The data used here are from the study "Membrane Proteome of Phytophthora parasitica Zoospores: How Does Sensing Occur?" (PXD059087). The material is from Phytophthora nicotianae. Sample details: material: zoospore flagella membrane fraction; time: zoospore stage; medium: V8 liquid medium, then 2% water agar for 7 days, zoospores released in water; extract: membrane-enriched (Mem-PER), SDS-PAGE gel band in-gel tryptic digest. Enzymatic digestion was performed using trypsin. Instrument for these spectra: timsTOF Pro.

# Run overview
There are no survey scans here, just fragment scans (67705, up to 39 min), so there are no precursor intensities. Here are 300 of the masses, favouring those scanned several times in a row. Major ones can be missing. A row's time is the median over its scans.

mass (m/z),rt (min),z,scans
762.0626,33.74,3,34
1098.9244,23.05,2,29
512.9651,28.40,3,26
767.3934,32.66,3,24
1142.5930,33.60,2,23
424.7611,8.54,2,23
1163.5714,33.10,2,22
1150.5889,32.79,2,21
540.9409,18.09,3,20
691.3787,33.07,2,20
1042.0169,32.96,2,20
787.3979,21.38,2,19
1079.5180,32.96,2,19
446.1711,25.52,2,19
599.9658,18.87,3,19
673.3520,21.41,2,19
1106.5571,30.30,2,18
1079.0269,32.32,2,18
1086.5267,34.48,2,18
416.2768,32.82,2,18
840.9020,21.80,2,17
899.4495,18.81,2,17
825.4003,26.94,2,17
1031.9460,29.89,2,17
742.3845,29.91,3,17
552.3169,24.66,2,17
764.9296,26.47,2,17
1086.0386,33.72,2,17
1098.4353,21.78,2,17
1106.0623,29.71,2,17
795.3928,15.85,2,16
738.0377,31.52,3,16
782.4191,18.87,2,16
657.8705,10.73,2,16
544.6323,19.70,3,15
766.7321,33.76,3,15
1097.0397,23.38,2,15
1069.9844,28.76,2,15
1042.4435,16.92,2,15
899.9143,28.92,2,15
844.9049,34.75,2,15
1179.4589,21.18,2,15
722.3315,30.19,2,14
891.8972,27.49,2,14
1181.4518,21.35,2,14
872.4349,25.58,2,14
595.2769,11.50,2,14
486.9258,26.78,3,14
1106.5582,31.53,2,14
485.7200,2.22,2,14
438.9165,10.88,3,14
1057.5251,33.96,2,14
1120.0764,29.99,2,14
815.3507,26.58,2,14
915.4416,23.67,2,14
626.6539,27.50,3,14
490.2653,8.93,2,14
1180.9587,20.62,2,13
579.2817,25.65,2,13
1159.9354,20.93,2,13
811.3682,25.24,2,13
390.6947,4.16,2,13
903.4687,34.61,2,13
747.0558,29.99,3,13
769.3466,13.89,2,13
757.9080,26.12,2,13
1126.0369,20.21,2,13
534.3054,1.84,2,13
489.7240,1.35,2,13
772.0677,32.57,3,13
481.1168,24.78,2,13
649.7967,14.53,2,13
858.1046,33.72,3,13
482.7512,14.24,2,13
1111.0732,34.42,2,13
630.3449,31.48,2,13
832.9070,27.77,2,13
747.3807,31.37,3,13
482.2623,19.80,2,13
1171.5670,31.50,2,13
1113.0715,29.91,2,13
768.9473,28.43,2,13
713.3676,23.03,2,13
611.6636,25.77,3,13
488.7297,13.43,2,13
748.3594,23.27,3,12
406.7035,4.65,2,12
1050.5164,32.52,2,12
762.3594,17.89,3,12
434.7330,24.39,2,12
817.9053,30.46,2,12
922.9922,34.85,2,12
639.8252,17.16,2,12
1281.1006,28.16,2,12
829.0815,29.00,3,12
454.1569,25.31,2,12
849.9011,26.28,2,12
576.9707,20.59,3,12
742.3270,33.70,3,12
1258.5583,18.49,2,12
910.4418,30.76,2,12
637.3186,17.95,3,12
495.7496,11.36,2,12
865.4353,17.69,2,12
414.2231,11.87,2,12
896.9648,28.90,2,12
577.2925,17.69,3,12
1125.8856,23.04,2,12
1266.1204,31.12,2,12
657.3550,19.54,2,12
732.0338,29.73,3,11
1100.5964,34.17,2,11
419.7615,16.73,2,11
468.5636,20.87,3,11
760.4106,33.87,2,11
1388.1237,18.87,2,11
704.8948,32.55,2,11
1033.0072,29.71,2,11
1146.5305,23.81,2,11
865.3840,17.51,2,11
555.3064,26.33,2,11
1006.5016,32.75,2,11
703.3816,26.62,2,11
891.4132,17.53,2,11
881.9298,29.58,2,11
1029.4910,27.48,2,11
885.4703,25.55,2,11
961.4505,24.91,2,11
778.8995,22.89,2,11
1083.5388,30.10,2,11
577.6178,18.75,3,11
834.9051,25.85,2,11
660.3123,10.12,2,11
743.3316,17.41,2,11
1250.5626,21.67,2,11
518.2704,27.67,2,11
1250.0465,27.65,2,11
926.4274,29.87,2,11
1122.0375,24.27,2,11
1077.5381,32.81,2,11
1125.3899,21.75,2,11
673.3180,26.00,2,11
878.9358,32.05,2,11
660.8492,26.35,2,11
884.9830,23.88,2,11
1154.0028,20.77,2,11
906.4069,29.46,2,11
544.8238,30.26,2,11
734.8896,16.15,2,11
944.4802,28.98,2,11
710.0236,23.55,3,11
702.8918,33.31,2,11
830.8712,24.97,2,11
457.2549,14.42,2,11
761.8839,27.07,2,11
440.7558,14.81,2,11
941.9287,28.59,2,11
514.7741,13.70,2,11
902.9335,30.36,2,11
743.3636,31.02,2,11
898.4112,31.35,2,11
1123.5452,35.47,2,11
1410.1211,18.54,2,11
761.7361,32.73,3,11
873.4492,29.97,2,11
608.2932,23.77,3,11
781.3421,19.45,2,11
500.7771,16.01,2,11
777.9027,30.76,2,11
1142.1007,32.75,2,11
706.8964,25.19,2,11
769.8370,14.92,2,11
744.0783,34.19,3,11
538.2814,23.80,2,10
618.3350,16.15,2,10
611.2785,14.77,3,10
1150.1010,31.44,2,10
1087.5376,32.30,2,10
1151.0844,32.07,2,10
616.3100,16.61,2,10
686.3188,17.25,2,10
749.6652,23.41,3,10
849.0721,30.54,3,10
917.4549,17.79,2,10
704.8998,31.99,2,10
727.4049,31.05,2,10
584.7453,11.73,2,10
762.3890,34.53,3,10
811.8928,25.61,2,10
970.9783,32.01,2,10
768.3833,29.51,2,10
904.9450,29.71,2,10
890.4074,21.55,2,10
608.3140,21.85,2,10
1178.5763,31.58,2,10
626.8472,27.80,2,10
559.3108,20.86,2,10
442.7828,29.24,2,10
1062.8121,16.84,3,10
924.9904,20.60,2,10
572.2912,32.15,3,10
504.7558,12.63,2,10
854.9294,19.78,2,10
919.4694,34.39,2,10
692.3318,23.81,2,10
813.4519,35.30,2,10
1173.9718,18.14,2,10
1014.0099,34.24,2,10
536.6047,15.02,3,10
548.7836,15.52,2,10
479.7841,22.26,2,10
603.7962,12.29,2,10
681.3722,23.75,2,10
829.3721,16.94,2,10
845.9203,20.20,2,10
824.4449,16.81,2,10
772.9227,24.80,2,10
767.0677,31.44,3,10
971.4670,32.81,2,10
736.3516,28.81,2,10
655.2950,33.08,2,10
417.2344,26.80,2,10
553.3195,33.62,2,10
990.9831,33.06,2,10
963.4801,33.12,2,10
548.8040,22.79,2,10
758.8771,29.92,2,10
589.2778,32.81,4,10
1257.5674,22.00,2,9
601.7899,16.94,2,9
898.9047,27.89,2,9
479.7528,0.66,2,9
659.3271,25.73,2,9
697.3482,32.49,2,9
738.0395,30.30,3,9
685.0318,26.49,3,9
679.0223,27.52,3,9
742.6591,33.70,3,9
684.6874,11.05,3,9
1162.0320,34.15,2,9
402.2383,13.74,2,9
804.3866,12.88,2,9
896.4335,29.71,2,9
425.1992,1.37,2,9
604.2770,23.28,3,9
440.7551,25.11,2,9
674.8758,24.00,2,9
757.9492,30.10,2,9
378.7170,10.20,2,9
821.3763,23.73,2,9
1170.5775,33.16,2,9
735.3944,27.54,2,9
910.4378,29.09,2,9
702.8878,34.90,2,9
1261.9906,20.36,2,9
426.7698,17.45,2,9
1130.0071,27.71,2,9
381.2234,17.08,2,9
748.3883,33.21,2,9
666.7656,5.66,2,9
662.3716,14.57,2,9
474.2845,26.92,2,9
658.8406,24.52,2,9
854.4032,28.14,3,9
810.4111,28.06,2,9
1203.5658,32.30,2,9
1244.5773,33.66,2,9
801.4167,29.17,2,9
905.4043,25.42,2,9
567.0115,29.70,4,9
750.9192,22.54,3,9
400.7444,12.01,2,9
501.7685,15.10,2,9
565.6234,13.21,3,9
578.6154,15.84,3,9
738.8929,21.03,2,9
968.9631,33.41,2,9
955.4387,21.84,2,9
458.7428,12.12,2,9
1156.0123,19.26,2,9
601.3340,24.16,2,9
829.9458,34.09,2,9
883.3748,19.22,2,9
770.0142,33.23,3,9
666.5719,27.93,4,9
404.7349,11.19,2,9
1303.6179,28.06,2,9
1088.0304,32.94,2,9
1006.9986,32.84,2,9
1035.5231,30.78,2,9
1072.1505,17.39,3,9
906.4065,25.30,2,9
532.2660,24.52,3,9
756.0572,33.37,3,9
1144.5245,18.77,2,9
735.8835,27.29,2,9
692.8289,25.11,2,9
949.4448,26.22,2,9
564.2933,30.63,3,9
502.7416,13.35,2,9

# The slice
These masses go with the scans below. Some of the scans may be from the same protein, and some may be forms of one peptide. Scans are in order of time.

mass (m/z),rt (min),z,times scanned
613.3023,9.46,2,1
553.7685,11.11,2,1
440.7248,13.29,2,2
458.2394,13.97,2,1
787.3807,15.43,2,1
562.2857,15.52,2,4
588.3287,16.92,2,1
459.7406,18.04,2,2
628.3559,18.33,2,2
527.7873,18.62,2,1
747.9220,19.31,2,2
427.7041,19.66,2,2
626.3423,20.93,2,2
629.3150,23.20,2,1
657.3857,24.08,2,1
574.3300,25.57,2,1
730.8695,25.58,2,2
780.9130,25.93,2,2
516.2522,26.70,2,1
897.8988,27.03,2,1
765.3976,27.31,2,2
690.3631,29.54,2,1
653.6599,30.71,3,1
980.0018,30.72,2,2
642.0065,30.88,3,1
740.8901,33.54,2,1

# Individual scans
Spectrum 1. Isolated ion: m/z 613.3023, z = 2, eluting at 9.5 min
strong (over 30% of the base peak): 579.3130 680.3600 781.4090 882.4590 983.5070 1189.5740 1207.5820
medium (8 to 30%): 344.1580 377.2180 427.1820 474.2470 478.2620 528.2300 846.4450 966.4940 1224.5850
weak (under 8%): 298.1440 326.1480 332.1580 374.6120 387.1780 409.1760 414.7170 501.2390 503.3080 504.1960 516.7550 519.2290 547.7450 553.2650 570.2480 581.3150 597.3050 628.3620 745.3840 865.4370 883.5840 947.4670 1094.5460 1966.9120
Annotated peaks: [(377.2180, "y3+"), (478.2620, "y4+"), (579.3130, "y5+"), (680.3600, "y6+"), (781.4090, "y7+"), (882.4590, "y8+"), (983.5070, "y9+"), (865.4370, "y8-NH3+"), (1094.5460, "y10-H2O+"), (427.1820, "b4-H2O+"), (528.2300, "b5-H2O+")]
Top candidate: [Acetyl]-AETTTTTTTTR (confidence 99%)
From: 26S proteasome non-ATPase regulatory subunit 7 (AM587_10013243, W2LH43)

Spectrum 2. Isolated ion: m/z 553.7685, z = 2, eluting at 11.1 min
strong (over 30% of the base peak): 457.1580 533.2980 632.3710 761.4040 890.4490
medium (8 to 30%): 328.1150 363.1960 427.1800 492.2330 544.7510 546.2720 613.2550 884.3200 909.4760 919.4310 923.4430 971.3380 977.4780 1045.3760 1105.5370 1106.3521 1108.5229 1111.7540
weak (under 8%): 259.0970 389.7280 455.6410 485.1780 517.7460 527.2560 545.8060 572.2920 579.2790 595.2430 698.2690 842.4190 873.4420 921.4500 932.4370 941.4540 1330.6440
Annotated peaks: [(533.2980, "y5+"), (632.3710, "y6+"), (761.4040, "y7+"), (890.4490, "y8+"), (977.4780, "y9+"), (328.1150, "b3-H2O+"), (457.1580, "b4-H2O+"), (613.2550, "b6-H2O+"), (544.7510, "precursor-H2O++")]
Top candidate: ESEEVGLTDK (confidence 95%)
From: 26S proteasome non-ATPase regulatory subunit 7 (AM587_10013243, W2LH43)

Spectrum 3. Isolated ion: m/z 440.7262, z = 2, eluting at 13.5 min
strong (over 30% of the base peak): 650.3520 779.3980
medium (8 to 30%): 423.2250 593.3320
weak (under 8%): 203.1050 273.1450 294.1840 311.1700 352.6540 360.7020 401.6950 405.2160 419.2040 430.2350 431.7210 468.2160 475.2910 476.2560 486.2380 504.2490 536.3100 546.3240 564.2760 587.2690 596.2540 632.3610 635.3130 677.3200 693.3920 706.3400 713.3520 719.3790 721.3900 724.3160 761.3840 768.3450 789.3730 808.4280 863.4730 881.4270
Annotated peaks: [(294.1840, "y2+"), (423.2250, "y3+"), (650.3520, "y5+"), (779.3980, "y6+"), (587.2690, "b5+"), (405.2160, "y3-H2O+"), (761.3840, "y6-H2O+"), (203.1050, "a2+"), (431.7210, "precursor-H2O++"), (504.2490, "internal-INEF")]
Top candidate: TEINEFK (confidence 85%)
From: Kinesin motor domain-containing protein (L915_03942, W2HE31)

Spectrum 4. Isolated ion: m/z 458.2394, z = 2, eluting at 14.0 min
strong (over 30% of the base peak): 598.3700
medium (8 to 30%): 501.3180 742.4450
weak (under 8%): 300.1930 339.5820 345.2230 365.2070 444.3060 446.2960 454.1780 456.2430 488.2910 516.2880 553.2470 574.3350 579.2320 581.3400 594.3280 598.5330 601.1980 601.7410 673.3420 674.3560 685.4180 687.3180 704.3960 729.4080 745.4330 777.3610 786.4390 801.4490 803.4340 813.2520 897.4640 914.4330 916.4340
Annotated peaks: [(345.2230, "y3+"), (501.3180, "y5+"), (598.3700, "y6+"), (729.4080, "y7+"), (365.2070, "y7++"), (786.4390, "y8+"), (581.3400, "y6-NH3+"), (454.1780, "b5-H2O+"), (553.2470, "b6-H2O+")]
Top candidate: EGMPGVVAR (confidence 99%)
From: Dynein-1, subspecies f (L914_13815, W2KQW1)

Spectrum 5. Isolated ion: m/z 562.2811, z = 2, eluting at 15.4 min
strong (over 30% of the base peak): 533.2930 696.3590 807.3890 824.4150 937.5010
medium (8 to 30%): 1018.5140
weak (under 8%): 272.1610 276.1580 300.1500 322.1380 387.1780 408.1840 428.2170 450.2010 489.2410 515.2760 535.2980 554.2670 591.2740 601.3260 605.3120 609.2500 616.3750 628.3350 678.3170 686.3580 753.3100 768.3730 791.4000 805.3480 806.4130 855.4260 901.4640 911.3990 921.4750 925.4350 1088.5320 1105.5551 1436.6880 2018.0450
Annotated peaks: [(276.1580, "y2+"), (533.2930, "y5+"), (696.3590, "y6+"), (824.4150, "y7+"), (937.5010, "y8+"), (300.1500, "b3+"), (428.2170, "b4+"), (591.2740, "b5+"), (515.2760, "y5-H2O+"), (806.4130, "y7-H2O+"), (807.3890, "y7-NH3+"), (272.1610, "a3+"), (322.1380, "internal-YGT"), (450.2010, "internal-QYGT")]
Top candidate: DALQYGTVEK (confidence 90%)
From: Dynein-1, subspecies f (L914_13815, W2KQW1)

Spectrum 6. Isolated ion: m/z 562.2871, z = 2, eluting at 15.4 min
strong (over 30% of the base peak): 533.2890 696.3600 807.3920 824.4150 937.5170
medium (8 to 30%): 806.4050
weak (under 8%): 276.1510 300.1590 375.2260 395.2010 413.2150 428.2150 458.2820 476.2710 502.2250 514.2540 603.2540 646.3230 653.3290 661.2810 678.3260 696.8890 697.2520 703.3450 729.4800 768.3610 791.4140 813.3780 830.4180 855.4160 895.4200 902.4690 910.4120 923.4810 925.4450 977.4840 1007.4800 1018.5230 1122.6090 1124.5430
Same precursor as scan 5 and at about the same time. Shared peaks include that scan's b3+, b4+, y2+, y5+, y6+, y7+ and y8+.
Annotated peaks: [(276.1510, "y2+"), (375.2260, "y3+"), (476.2710, "y4+"), (533.2890, "y5+"), (696.3600, "y6+"), (824.4150, "y7+"), (937.5170, "y8+"), (300.1590, "b3+"), (428.2150, "b4+"), (806.4050, "y7-H2O+"), (807.3920, "y7-NH3+"), (830.4180, "b8-H2O+")]
Top candidate: DALQYGTVEK (confidence 99%)
From: Dynein-1, subspecies f (L914_13815, W2KQW1)

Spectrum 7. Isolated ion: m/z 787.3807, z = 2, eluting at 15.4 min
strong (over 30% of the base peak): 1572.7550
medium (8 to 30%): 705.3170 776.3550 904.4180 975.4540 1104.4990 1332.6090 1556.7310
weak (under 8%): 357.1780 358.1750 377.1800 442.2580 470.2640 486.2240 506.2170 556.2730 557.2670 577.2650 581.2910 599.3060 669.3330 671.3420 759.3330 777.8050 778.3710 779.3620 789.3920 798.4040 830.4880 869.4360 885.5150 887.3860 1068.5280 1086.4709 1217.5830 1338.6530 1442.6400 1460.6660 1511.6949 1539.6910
Annotated peaks: [(377.1800, "y3+"), (506.2170, "y4+"), (577.2650, "y5+"), (705.3170, "y6+"), (776.3550, "y7+"), (904.4180, "y8+"), (975.4540, "y9+"), (1104.4990, "y10+"), (1217.5830, "y11+"), (1332.6090, "y12+"), (1460.6660, "y13+"), (357.1780, "b3+"), (470.2640, "b4+"), (599.3060, "b5+"), (798.4040, "b7+"), (869.4360, "b8+"), (1068.5280, "b10+"), (759.3330, "y7-NH3+"), (887.3860, "y8-NH3+"), (581.2910, "b5-H2O+"), (778.3710, "precursor-H2O++"), (486.2240, "internal-QDIE")]
Top candidate: LQDIEAQAQAESDR (confidence 99%)
From: Cilia- and flagella-associated protein 43 (L917_18600, W2K999)

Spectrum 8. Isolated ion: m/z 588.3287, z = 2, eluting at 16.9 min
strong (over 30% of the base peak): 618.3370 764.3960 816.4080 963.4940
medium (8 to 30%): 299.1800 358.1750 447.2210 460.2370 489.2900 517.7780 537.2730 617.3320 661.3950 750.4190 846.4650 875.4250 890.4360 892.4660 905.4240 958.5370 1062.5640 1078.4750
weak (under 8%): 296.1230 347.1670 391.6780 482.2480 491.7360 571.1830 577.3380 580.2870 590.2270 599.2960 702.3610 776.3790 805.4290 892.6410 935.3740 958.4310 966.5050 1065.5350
Annotated peaks: [(617.3320, "y6+"), (764.3960, "y7+"), (892.4660, "y8+"), (963.4940, "y9+"), (482.2480, "y9++"), (1062.5640, "y10+"), (875.4250, "y8-NH3+")]
Top candidate: LVAQFEAAQAK (confidence 99%)
From: Cilia- and flagella-associated protein 43 (L917_18600, W2K999)

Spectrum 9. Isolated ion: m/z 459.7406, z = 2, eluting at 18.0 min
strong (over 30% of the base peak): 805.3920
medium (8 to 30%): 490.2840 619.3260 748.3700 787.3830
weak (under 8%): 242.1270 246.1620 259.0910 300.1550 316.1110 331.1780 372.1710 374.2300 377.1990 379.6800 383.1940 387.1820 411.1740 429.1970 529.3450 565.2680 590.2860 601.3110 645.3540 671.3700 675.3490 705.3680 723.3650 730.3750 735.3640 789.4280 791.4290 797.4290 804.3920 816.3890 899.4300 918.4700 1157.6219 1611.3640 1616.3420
Annotated peaks: [(377.1990, "y3+"), (490.2840, "y4+"), (619.3260, "y5+"), (748.3700, "y6+"), (805.3920, "y7+"), (300.1550, "b3+"), (429.1970, "b4+"), (601.3110, "y5-H2O+"), (787.3830, "y7-H2O+"), (918.4700, "precursor+")]
Top candidate: LGEELMAR (confidence 99%)
From: Cilia- and flagella-associated protein 43 (L917_18600, W2K999)

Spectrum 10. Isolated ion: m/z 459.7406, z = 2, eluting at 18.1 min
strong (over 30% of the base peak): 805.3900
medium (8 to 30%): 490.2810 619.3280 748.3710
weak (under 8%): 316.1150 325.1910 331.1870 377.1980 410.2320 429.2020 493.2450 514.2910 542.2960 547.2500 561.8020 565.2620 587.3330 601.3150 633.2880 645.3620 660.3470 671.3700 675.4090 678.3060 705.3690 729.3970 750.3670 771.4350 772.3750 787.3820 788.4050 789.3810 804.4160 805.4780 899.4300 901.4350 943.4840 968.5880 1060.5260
The same precursor as scan 9 and at about the same time. The peaks in common include that scan's b4+, y3+, y4+, y5+, y6+ and y7+.
Annotated peaks: [(377.1980, "y3+"), (490.2810, "y4+"), (619.3280, "y5+"), (748.3710, "y6+"), (805.3900, "y7+"), (429.2020, "b4+"), (601.3150, "y5-H2O+"), (787.3820, "y7-H2O+"), (316.1150, "internal-GEE")]
Top candidate: LGEELMAR (confidence 99%)
From: Cilia- and flagella-associated protein 43 (L917_18600, W2K999)

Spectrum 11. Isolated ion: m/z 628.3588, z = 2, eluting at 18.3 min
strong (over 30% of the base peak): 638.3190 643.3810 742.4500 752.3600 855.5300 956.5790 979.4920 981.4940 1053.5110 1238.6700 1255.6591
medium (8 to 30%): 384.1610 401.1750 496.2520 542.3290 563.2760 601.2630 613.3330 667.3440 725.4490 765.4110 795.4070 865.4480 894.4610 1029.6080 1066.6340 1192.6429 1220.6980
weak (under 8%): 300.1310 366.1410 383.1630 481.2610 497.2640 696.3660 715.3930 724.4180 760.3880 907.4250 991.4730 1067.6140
Annotated peaks: [(542.3290, "y5+"), (643.3810, "y6+"), (742.4500, "y7+"), (855.5300, "y8+"), (956.5790, "y9+"), (300.1310, "b3+"), (401.1750, "b4+"), (613.3330, "b6+"), (1066.6340, "y10-H2O+"), (1067.6140, "y10-NH3+"), (383.1630, "b4-H2O+"), (496.2520, "b5-H2O+"), (696.3660, "b7-H2O+"), (865.4480, "b9-NH3+"), (979.4920, "b10-NH3+")]
Top candidate: NGQTLVTPANIK (confidence 90%)
From: Dynein-1, subspecies f (L914_13815, W2KQW1)

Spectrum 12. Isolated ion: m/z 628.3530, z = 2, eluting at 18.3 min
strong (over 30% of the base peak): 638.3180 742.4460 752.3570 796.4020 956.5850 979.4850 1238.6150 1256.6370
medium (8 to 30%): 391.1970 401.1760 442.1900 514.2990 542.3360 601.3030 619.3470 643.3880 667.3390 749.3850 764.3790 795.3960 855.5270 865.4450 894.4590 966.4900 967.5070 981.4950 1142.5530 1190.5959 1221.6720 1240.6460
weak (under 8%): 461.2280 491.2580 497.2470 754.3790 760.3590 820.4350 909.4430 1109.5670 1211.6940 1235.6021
Same precursor as scan 11 and at about the same time. The peaks in common include that scan's b4+, y5+, y6+, y7+, y8+ and y9+.
Annotated peaks: [(542.3360, "y5+"), (643.3880, "y6+"), (742.4460, "y7+"), (855.5270, "y8+"), (956.5850, "y9+"), (401.1760, "b4+"), (865.4450, "b9-NH3+"), (979.4850, "b10-NH3+"), (619.3470, "precursor-H2O++")]
Top candidate: NGQTLVTPANIK (confidence 90%)
From: Dynein-1, subspecies f (L914_13815, W2KQW1)
Likely also present: LYNINPGSSYK (2+), giving b3+ 391.1970, y6+ 638.3180, y7+ 752.3570, y10+ 1142.5530

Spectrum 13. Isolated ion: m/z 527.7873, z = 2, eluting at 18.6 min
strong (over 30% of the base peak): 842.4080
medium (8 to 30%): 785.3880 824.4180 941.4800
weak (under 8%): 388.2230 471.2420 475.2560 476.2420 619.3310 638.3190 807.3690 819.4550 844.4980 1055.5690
Annotated peaks: [(388.2230, "y4+"), (475.2560, "y5+"), (638.3190, "y6+"), (785.3880, "y7+"), (842.4080, "y8+"), (941.4800, "y9+"), (471.2420, "y9++")]
Top candidate: IVGFYSSGPK (confidence 99%)
From: 26S proteasome non-ATPase regulatory subunit 7 (AM587_10013243, W2LH43)

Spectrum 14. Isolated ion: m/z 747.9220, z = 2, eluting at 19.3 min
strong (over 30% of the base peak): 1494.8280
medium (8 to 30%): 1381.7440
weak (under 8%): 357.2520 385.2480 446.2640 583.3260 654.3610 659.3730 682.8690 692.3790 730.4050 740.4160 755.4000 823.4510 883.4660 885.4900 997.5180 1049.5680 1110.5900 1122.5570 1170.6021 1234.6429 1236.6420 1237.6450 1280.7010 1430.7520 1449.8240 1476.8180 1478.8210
Annotated peaks: [(446.2640, "y4+"), (583.3260, "y5+"), (654.3610, "y6+"), (755.4000, "y7+"), (883.4660, "y8+"), (997.5180, "y9+"), (1110.5900, "y10+"), (1280.7010, "y12+"), (1381.7440, "y13+"), (385.2480, "b4+"), (740.4160, "b7+"), (1049.5680, "b10+"), (682.8690, "y13-NH3++"), (823.4510, "b8-H2O+"), (357.2520, "a4+"), (1494.8280, "precursor+")]
Top candidate: LTGLLNQTAHGELK (confidence 99%)
From: Dynein-1, subspecies f (L914_13815, W2KQW1)

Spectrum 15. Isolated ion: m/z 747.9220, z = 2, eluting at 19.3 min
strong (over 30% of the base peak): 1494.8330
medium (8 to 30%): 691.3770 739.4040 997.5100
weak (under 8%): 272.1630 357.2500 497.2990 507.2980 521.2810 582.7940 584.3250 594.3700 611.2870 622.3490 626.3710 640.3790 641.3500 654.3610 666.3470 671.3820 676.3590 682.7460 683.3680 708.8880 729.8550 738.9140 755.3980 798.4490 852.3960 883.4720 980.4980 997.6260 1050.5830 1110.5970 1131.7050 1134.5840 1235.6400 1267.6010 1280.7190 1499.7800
Same precursor as scan 14 and at about the same time. Shared peaks include scan 14's y6+, y7+, y8+, y9+, y10+ and y12+.
Annotated peaks: [(654.3610, "y6+"), (755.3980, "y7+"), (883.4720, "y8+"), (997.5100, "y9+"), (1110.5970, "y10+"), (1280.7190, "y12+"), (691.3770, "y13++"), (272.1630, "b3+"), (1235.6400, "b12+"), (980.4980, "y9-NH3+"), (594.3700, "b6-H2O+"), (666.3470, "b13-NH3++"), (738.9140, "precursor-H2O++"), (739.4040, "precursor-NH3++"), (1494.8330, "precursor+")]
Top candidate: LTGLLNQTAHGELK (confidence 99%)
From: Dynein-1, subspecies f (L914_13815, W2KQW1)

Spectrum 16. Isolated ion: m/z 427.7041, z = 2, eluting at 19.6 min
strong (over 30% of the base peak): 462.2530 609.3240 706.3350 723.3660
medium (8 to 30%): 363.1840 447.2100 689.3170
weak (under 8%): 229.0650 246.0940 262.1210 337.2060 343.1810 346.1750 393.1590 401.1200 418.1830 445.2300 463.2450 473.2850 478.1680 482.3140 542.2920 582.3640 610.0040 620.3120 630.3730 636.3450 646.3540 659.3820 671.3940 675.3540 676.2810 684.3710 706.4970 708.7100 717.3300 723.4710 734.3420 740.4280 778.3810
Annotated peaks: [(363.1840, "y3+"), (462.2530, "y4+"), (609.3240, "y5+"), (723.3660, "y6+"), (246.0940, "b2+"), (393.1590, "b3+"), (445.2300, "y4-NH3+"), (706.3350, "y6-NH3+"), (229.0650, "b2-NH3+"), (262.1210, "internal-NF")]
Top candidate: MNFVMGR (confidence 99%)
From: t-SNARE coiled-coil homology domain-containing protein (L916_17532, W2I4Z6)

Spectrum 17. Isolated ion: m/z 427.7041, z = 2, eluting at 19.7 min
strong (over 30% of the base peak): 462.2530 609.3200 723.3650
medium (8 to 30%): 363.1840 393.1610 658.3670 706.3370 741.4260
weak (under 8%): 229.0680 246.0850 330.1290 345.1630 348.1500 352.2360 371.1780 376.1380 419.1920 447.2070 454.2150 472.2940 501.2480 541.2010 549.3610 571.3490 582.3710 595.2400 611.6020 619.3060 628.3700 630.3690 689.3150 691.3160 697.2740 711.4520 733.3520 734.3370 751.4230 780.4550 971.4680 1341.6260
The same precursor as scan 16 and at about the same time. The peaks in common include scan 16's b3+, y3+, y4+, y5+ and y6+.
Annotated peaks: [(363.1840, "y3+"), (462.2530, "y4+"), (609.3200, "y5+"), (723.3650, "y6+"), (393.1610, "b3+"), (706.3370, "y6-NH3+"), (229.0680, "b2-NH3+"), (376.1380, "b3-NH3+"), (419.1920, "precursor-NH3++")]
Top candidate: MNFVMGR (confidence 99%)
From: t-SNARE coiled-coil homology domain-containing protein (L916_17532, W2I4Z6)

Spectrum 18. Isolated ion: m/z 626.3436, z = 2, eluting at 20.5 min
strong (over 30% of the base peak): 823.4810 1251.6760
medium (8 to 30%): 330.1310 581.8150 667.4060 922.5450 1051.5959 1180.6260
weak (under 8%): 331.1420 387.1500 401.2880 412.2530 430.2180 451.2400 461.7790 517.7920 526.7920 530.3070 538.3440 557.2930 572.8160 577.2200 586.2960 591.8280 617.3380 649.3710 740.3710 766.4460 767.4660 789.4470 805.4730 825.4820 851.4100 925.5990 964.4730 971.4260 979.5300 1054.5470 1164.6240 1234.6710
Annotated peaks: [(401.2880, "y3+"), (538.3440, "y4+"), (766.4460, "y6+"), (823.4810, "y7+"), (922.5450, "y8+"), (461.7790, "y8++"), (1051.5959, "y9+"), (1180.6260, "y10+"), (330.1310, "b3+"), (964.4730, "b9+"), (649.3710, "y5-H2O+"), (805.4730, "y7-H2O+"), (517.7920, "y9-NH3++"), (581.8150, "y10-H2O++"), (617.3380, "precursor-H2O++"), (1251.6760, "precursor+")]
Top candidate: AEEVGVEHLLR (confidence 99%)
From: 26S proteasome non-ATPase regulatory subunit 7 (AM587_10013243, W2LH43)

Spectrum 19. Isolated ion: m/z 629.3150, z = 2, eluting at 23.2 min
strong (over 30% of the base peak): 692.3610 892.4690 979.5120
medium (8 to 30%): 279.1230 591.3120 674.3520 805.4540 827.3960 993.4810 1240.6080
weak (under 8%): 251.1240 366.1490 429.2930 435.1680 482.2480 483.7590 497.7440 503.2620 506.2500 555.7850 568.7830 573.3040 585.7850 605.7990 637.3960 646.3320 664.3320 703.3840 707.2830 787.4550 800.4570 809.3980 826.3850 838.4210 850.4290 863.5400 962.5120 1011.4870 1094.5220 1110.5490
Annotated peaks: [(591.3120, "y5+"), (692.3610, "y6+"), (805.4540, "y7+"), (892.4690, "y8+"), (979.5120, "y9+"), (1110.5490, "y10+"), (555.7850, "y10++"), (366.1490, "b3+"), (573.3040, "y5-H2O+"), (674.3520, "y6-H2O+"), (435.1680, "b4-H2O+"), (251.1240, "a2+")]
Top candidate: FMSSLTETVSR (confidence 99%)
From: Dynein-1, subspecies f (L914_13815, W2KQW1)

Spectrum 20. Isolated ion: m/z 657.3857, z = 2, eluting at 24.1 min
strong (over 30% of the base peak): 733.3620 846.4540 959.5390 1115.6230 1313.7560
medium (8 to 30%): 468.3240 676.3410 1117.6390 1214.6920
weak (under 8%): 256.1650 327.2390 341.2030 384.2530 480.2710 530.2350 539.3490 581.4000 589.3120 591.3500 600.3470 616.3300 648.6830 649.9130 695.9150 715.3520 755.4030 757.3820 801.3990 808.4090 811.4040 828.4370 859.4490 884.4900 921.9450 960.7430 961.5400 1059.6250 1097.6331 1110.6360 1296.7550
Annotated peaks: [(589.3120, "y5+"), (676.3410, "y6+"), (733.3620, "y7+"), (846.4540, "y8+"), (959.5390, "y9+"), (480.2710, "y9++"), (1115.6230, "y11+"), (1214.6920, "y12+"), (256.1650, "b3+"), (468.3240, "b5+"), (581.4000, "b6+"), (1110.6360, "b11+"), (715.3520, "y7-H2O+"), (828.4370, "y8-H2O+"), (1313.7560, "precursor+")]
Top candidate: VVGVLLGSTFHGK (confidence 99%)
From: 26S proteasome non-ATPase regulatory subunit 7 (AM587_10013243, W2LH43)

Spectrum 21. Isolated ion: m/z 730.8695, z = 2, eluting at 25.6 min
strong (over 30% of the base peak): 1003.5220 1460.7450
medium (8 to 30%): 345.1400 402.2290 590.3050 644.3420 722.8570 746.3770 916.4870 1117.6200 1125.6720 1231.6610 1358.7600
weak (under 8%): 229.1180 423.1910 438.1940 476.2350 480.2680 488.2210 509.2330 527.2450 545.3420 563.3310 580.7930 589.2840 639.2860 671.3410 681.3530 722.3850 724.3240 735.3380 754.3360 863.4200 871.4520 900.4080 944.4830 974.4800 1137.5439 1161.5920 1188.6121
Annotated peaks: [(746.3770, "y6+"), (916.4870, "y8+"), (1003.5220, "y9+"), (345.1400, "b3+"), (671.3410, "y12-H2O++"), (527.2450, "b5-H2O+")]
Top candidate: TQDLSGITDQLNR (confidence 90%)
From: Dynein-1, subspecies f (L914_13815, W2KQW1)

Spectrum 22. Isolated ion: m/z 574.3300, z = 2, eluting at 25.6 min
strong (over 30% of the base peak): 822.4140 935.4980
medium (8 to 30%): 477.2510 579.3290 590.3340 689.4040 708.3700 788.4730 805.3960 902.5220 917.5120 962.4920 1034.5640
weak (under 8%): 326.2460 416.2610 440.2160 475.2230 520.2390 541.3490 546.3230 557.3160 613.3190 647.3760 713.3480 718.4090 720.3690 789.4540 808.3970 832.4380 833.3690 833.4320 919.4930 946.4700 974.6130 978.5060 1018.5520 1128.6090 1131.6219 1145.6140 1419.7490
Annotated peaks: [(416.2610, "y3+"), (579.3290, "y4+"), (708.3700, "y5+"), (822.4140, "y6+"), (935.4980, "y7+"), (1034.5640, "y8+"), (326.2460, "b3+"), (805.3960, "y6-NH3+"), (520.2390, "internal-INEY")]
Top candidate: LVINEYIQR (confidence 99%)
From: Dynein-1, subspecies f (L914_13815, W2KQW1)

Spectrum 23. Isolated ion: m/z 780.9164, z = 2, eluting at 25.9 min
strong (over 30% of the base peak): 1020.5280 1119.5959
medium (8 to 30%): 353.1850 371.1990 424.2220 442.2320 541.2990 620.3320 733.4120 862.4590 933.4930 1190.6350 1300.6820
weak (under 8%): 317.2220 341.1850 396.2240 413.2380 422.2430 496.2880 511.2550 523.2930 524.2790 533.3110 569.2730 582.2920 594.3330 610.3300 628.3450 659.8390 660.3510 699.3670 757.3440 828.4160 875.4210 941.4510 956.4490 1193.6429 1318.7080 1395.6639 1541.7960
Annotated peaks: [(317.2220, "y3+"), (620.3320, "y6+"), (733.4120, "y7+"), (862.4590, "y8+"), (933.4930, "y9+"), (1020.5280, "y10+"), (1119.5959, "y11+"), (1190.6350, "y12+"), (1318.7080, "y13+"), (659.8390, "y13++"), (371.1990, "b3+"), (442.2320, "b4+"), (541.2990, "b5+"), (628.3450, "b6+"), (699.3670, "b7+"), (828.4160, "b8+"), (1300.6820, "y13-H2O+"), (353.1850, "b3-H2O+"), (424.2220, "b4-H2O+"), (523.2930, "b5-H2O+"), (524.2790, "b5-NH3+"), (610.3300, "b6-H2O+")]
Top candidate: ELQAVSAEISTDAVK (confidence 99%)
From: t-SNARE coiled-coil homology domain-containing protein (L916_17532, W2I4Z6)

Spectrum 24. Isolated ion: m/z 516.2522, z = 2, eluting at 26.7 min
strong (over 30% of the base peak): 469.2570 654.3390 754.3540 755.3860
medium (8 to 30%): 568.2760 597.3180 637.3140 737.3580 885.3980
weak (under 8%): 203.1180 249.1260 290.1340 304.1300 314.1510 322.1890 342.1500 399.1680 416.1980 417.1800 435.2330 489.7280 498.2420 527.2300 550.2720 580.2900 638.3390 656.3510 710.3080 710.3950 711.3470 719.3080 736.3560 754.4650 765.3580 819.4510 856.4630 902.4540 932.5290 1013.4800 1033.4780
Annotated peaks: [(322.1890, "y2+"), (469.2570, "y3+"), (597.3180, "y4+"), (654.3390, "y5+"), (755.3860, "y6+"), (902.4540, "y7+"), (580.2900, "y4-NH3+"), (637.3140, "y5-NH3+"), (417.1800, "b4-H2O+"), (249.1260, "a2+")]
Top candidate: EFTGQFFR (confidence 99%)
From: Dynein-1, subspecies f (L914_13815, W2KQW1)

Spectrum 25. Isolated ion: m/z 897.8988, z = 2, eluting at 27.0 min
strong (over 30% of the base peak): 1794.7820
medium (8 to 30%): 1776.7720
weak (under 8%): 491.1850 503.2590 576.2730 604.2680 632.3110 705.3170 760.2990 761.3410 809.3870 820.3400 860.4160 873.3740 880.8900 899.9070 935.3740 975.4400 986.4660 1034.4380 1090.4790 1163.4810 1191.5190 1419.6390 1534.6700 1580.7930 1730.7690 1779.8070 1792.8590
Annotated peaks: [(503.2590, "y4+"), (632.3110, "y5+"), (761.3410, "y6+"), (860.4160, "y7+"), (975.4400, "y8+"), (1090.4790, "y9+"), (1191.5190, "y10+"), (1419.6390, "y12+"), (1534.6700, "y13+"), (491.1850, "b4+"), (604.2680, "b5+"), (705.3170, "b6+"), (820.3400, "b7+"), (935.3740, "b8+"), (1034.4380, "b9+"), (1163.4810, "b10+"), (576.2730, "a5+"), (1794.7820, "precursor+")]
Top candidate: M[Oxidation]LDDLTDDVEEAQER (confidence 99%)
From: t-SNARE coiled-coil homology domain-containing protein (L916_17532, W2I4Z6)

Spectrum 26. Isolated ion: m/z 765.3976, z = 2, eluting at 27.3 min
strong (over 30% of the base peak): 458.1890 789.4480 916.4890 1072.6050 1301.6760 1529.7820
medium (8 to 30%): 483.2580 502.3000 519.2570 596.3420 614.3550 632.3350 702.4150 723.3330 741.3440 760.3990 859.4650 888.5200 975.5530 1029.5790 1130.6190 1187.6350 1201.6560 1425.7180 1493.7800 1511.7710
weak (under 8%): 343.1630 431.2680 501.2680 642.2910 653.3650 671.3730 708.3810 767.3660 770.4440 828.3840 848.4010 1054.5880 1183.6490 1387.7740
Annotated peaks: [(431.2680, "y4+"), (502.3000, "y5+"), (702.4150, "y7+"), (789.4480, "y8+"), (888.5200, "y9+"), (975.5530, "y10+"), (1072.6050, "y11+"), (1187.6350, "y12+"), (1301.6760, "y13+"), (343.1630, "b3+"), (458.1890, "b4+"), (741.3440, "b7+"), (828.3840, "b8+"), (1054.5880, "y11-H2O+"), (723.3330, "b7-H2O+"), (1529.7820, "precursor+")]
Top candidate: DINDPSVSSLAGQVK (confidence 99%)
From: 26S proteasome non-ATPase regulatory subunit 7 (AM587_10013243, W2LH43)
Likely also present: AASVATIGVQLNTGAR (2+), giving b6+ 501.2680, b7+ 614.3550, b8+ 671.3730, b9+ 770.4440

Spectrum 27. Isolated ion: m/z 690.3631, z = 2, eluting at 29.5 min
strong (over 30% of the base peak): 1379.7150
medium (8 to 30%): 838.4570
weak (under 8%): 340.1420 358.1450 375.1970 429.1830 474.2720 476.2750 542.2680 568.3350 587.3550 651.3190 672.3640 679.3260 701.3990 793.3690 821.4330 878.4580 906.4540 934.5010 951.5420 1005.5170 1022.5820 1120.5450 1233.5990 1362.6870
Annotated peaks: [(375.1970, "y3+"), (474.2720, "y4+"), (587.3550, "y5+"), (701.3990, "y6+"), (838.4570, "y7+"), (951.5420, "y8+"), (476.2750, "y8++"), (1022.5820, "y9+"), (568.3350, "y10++"), (358.1450, "b3+"), (429.1830, "b4+"), (542.2680, "b5+"), (679.3260, "b6+"), (793.3690, "b7+"), (906.4540, "b8+"), (1005.5170, "b9+"), (821.4330, "y7-NH3+"), (878.4580, "a8+"), (1379.7150, "precursor+")]
Top candidate: C[Pyro-carbamidomethyl]TIALHNLVNNK (confidence 75%)
From: 26S proteasome non-ATPase regulatory subunit 7 (AM587_10013243, W2LH43), if the peptide is right

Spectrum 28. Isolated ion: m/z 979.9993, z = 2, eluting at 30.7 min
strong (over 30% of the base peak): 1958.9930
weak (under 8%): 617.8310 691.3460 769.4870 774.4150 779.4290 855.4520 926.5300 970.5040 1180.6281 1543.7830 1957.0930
Annotated peaks: [(1180.6281, "y10+"), (1543.7830, "y13+"), (617.8310, "y11-NH3++"), (1958.9930, "precursor+")]
Top candidate: STVGAYEAEEVGVEHLLR (confidence 60%)
From: 26S proteasome non-ATPase regulatory subunit 7 (AM587_10013243, W2LH43), if the peptide is right

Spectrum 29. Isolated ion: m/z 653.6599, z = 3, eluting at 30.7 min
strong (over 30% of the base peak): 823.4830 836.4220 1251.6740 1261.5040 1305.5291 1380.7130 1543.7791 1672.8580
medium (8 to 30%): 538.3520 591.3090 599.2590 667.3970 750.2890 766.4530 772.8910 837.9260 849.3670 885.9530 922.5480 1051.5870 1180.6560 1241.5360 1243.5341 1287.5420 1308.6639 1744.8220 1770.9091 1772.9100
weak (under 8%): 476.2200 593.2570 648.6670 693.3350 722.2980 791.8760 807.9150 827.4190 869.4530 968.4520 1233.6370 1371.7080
Against scan 18, the neutral mass is about 707.29 Da heavier. Shared peaks include scan 18's y4+, y6+, y7+, y8+ and y9+.
Annotated peaks: [(538.3520, "y4+"), (667.3970, "y5+"), (766.4530, "y6+"), (823.4830, "y7+"), (922.5480, "y8+"), (1051.5870, "y9+"), (1251.6740, "y11+"), (1380.7130, "y12+"), (1543.7791, "y13+"), (807.9150, "y14++"), (836.4220, "y15++"), (1770.9091, "y16+"), (885.9530, "y16++"), (827.4190, "y15-H2O++")]
Top candidate: STVGAYEAEEVGVEHLLR (confidence 90%)
From: 26S proteasome non-ATPase regulatory subunit 7 (AM587_10013243, W2LH43)

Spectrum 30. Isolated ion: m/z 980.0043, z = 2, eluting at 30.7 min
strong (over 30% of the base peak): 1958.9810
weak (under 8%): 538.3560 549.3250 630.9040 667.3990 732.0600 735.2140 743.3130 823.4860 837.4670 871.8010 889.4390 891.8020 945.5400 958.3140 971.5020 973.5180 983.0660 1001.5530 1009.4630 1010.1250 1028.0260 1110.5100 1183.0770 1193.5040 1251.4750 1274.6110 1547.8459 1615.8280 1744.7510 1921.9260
The same neutral mass as scan 29, in a different charge state and at about the same time. Shared peaks include that scan's y4+, y5+ and y7+.
Annotated peaks: [(538.3560, "y4+"), (667.3990, "y5+"), (823.4860, "y7+"), (1274.6110, "b13-H2O+"), (1958.9810, "precursor+")]
Top candidate: STVGAYEAEEVGVEHLLR (confidence 60%)
From: 26S proteasome non-ATPase regulatory subunit 7 (AM587_10013243, W2LH43), if the peptide is right

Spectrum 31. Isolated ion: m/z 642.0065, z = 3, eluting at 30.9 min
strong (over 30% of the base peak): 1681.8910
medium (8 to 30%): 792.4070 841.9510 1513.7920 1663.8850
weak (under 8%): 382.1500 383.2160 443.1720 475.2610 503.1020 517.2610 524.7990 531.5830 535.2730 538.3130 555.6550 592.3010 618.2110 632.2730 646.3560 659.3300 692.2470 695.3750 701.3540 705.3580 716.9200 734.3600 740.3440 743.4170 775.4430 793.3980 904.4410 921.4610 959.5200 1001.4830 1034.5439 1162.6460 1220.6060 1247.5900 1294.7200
Annotated peaks: [(535.2730, "y5+"), (792.4070, "y8+"), (921.4610, "y9+"), (1034.5439, "y10+"), (1513.7920, "y14+"), (1681.8910, "y16+"), (695.3750, "b13++"), (517.2610, "y5-H2O+"), (904.4410, "y9-NH3+"), (1663.8850, "y16-H2O+")]
Top candidate: ELPALTHQIESAVSTAEK (confidence 90%)
From: t-SNARE coiled-coil homology domain-containing protein (L916_17532, W2I4Z6)

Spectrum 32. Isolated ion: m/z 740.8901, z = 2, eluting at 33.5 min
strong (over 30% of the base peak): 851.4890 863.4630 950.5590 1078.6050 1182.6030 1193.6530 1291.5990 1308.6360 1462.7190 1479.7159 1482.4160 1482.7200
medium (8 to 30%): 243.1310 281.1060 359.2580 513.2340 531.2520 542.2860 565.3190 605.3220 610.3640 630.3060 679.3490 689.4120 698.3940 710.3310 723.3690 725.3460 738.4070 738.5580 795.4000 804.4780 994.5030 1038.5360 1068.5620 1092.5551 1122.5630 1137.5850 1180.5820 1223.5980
Annotated peaks: [(738.4070, "y6+"), (851.4890, "y7+"), (950.5590, "y8+"), (1078.6050, "y9+"), (1193.6530, "y10+"), (630.3060, "b6+"), (513.2340, "b5-H2O+")]
Top candidate: STVDQVLEYSLVK (confidence 85%)
From: Cilia- and flagella-associated protein 43 (L917_18600, W2K999)

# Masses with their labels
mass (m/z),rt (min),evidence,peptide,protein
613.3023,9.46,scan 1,[Acetyl]-AETTTTTTTTR,26S proteasome non-ATPase regulatory subunit 7 (W2LH43)
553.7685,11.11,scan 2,ESEEVGLTDK,26S proteasome non-ATPase regulatory subunit 7 (W2LH43)
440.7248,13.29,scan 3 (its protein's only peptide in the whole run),TEINEFK,Kinesin motor domain-containing protein (W2HE31) (rests on one peptide)
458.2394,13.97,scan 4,EGMPGVVAR,"Dynein-1, subspecies f (W2KQW1)"
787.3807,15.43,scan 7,LQDIEAQAQAESDR,Cilia- and flagella-associated protein 43 (W2K999)
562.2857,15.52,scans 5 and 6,DALQYGTVEK,"Dynein-1, subspecies f (W2KQW1)"
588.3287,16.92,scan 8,LVAQFEAAQAK,Cilia- and flagella-associated protein 43 (W2K999)
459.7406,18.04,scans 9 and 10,LGEELMAR,Cilia- and flagella-associated protein 43 (W2K999)
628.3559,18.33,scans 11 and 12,NGQTLVTPANIK,"Dynein-1, subspecies f (W2KQW1)"
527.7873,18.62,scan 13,IVGFYSSGPK,26S proteasome non-ATPase regulatory subunit 7 (W2LH43)
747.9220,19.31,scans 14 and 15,LTGLLNQTAHGELK,"Dynein-1, subspecies f (W2KQW1)"
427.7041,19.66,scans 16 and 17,MNFVMGR,t-SNARE coiled-coil homology domain-containing protein (W2I4Z6)
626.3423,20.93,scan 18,AEEVGVEHLLR,26S proteasome non-ATPase regulatory subunit 7 (W2LH43)
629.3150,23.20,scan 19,FMSSLTETVSR,"Dynein-1, subspecies f (W2KQW1)"
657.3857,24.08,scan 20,VVGVLLGSTFHGK,26S proteasome non-ATPase regulatory subunit 7 (W2LH43)
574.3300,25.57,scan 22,LVINEYIQR,"Dynein-1, subspecies f (W2KQW1)"
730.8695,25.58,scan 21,TQDLSGITDQLNR,"Dynein-1, subspecies f (W2KQW1)"
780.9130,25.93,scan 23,ELQAVSAEISTDAVK,t-SNARE coiled-coil homology domain-containing protein (W2I4Z6)
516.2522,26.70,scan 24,EFTGQFFR,"Dynein-1, subspecies f (W2KQW1)"
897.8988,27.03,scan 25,M[Oxidation]LDDLTDDVEEAQER,t-SNARE coiled-coil homology domain-containing protein (W2I4Z6)
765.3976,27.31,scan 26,DINDPSVSSLAGQVK,26S proteasome non-ATPase regulatory subunit 7 (W2LH43)
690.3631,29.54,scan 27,C[Pyro-carbamidomethyl]TIALHNLVNNK (uncertain),"26S proteasome non-ATPase regulatory subunit 7 (W2LH43), if the peptide is right"
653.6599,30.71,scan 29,STVGAYEAEEVGVEHLLR,26S proteasome non-ATPase regulatory subunit 7 (W2LH43)
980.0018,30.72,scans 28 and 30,STVGAYEAEEVGVEHLLR (uncertain),"26S proteasome non-ATPase regulatory subunit 7 (W2LH43), if the peptide is right"
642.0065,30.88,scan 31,ELPALTHQIESAVSTAEK,t-SNARE coiled-coil homology domain-containing protein (W2I4Z6)
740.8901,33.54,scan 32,STVDQVLEYSLVK,Cilia- and flagella-associated protein 43 (W2K999)

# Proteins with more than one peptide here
- Scans 1, 2, 13, 18, 20, 26 and 29: 7 peptides of 26S proteasome non-ATPase regulatory subunit 7 (AM587_10013243, W2LH43). These scans cover residues 2-12, 43-55, 99-108, 168-200 and 292-301 of its 324 residues. Scans 27, 28 and 30 may belong here too.
- Scans 4, 5, 6, 11, 12, 14, 15, 19, 21, 22 and 24: 8 peptides of Dynein-1, subspecies f (L914_13815, W2KQW1). These scans cover residues 76-97, 128-146, 214-226, 606-614, 1143-1156 and 1191-1199 of its 4556 residues.
- Scans 7, 8, 9, 10 and 32: 4 peptides of Cilia- and flagella-associated protein 43 (L917_18600, W2K999). These scans cover residues 99-111, 1263-1273, 1331-1338 and 1355-1368 of its 1857 residues.
- Scans 16, 17, 23, 25 and 31: 4 peptides of t-SNARE coiled-coil homology domain-containing protein (L916_17532, W2I4Z6). These scans cover residues 51-68, 127-141 and 220-241 of its 274 residues.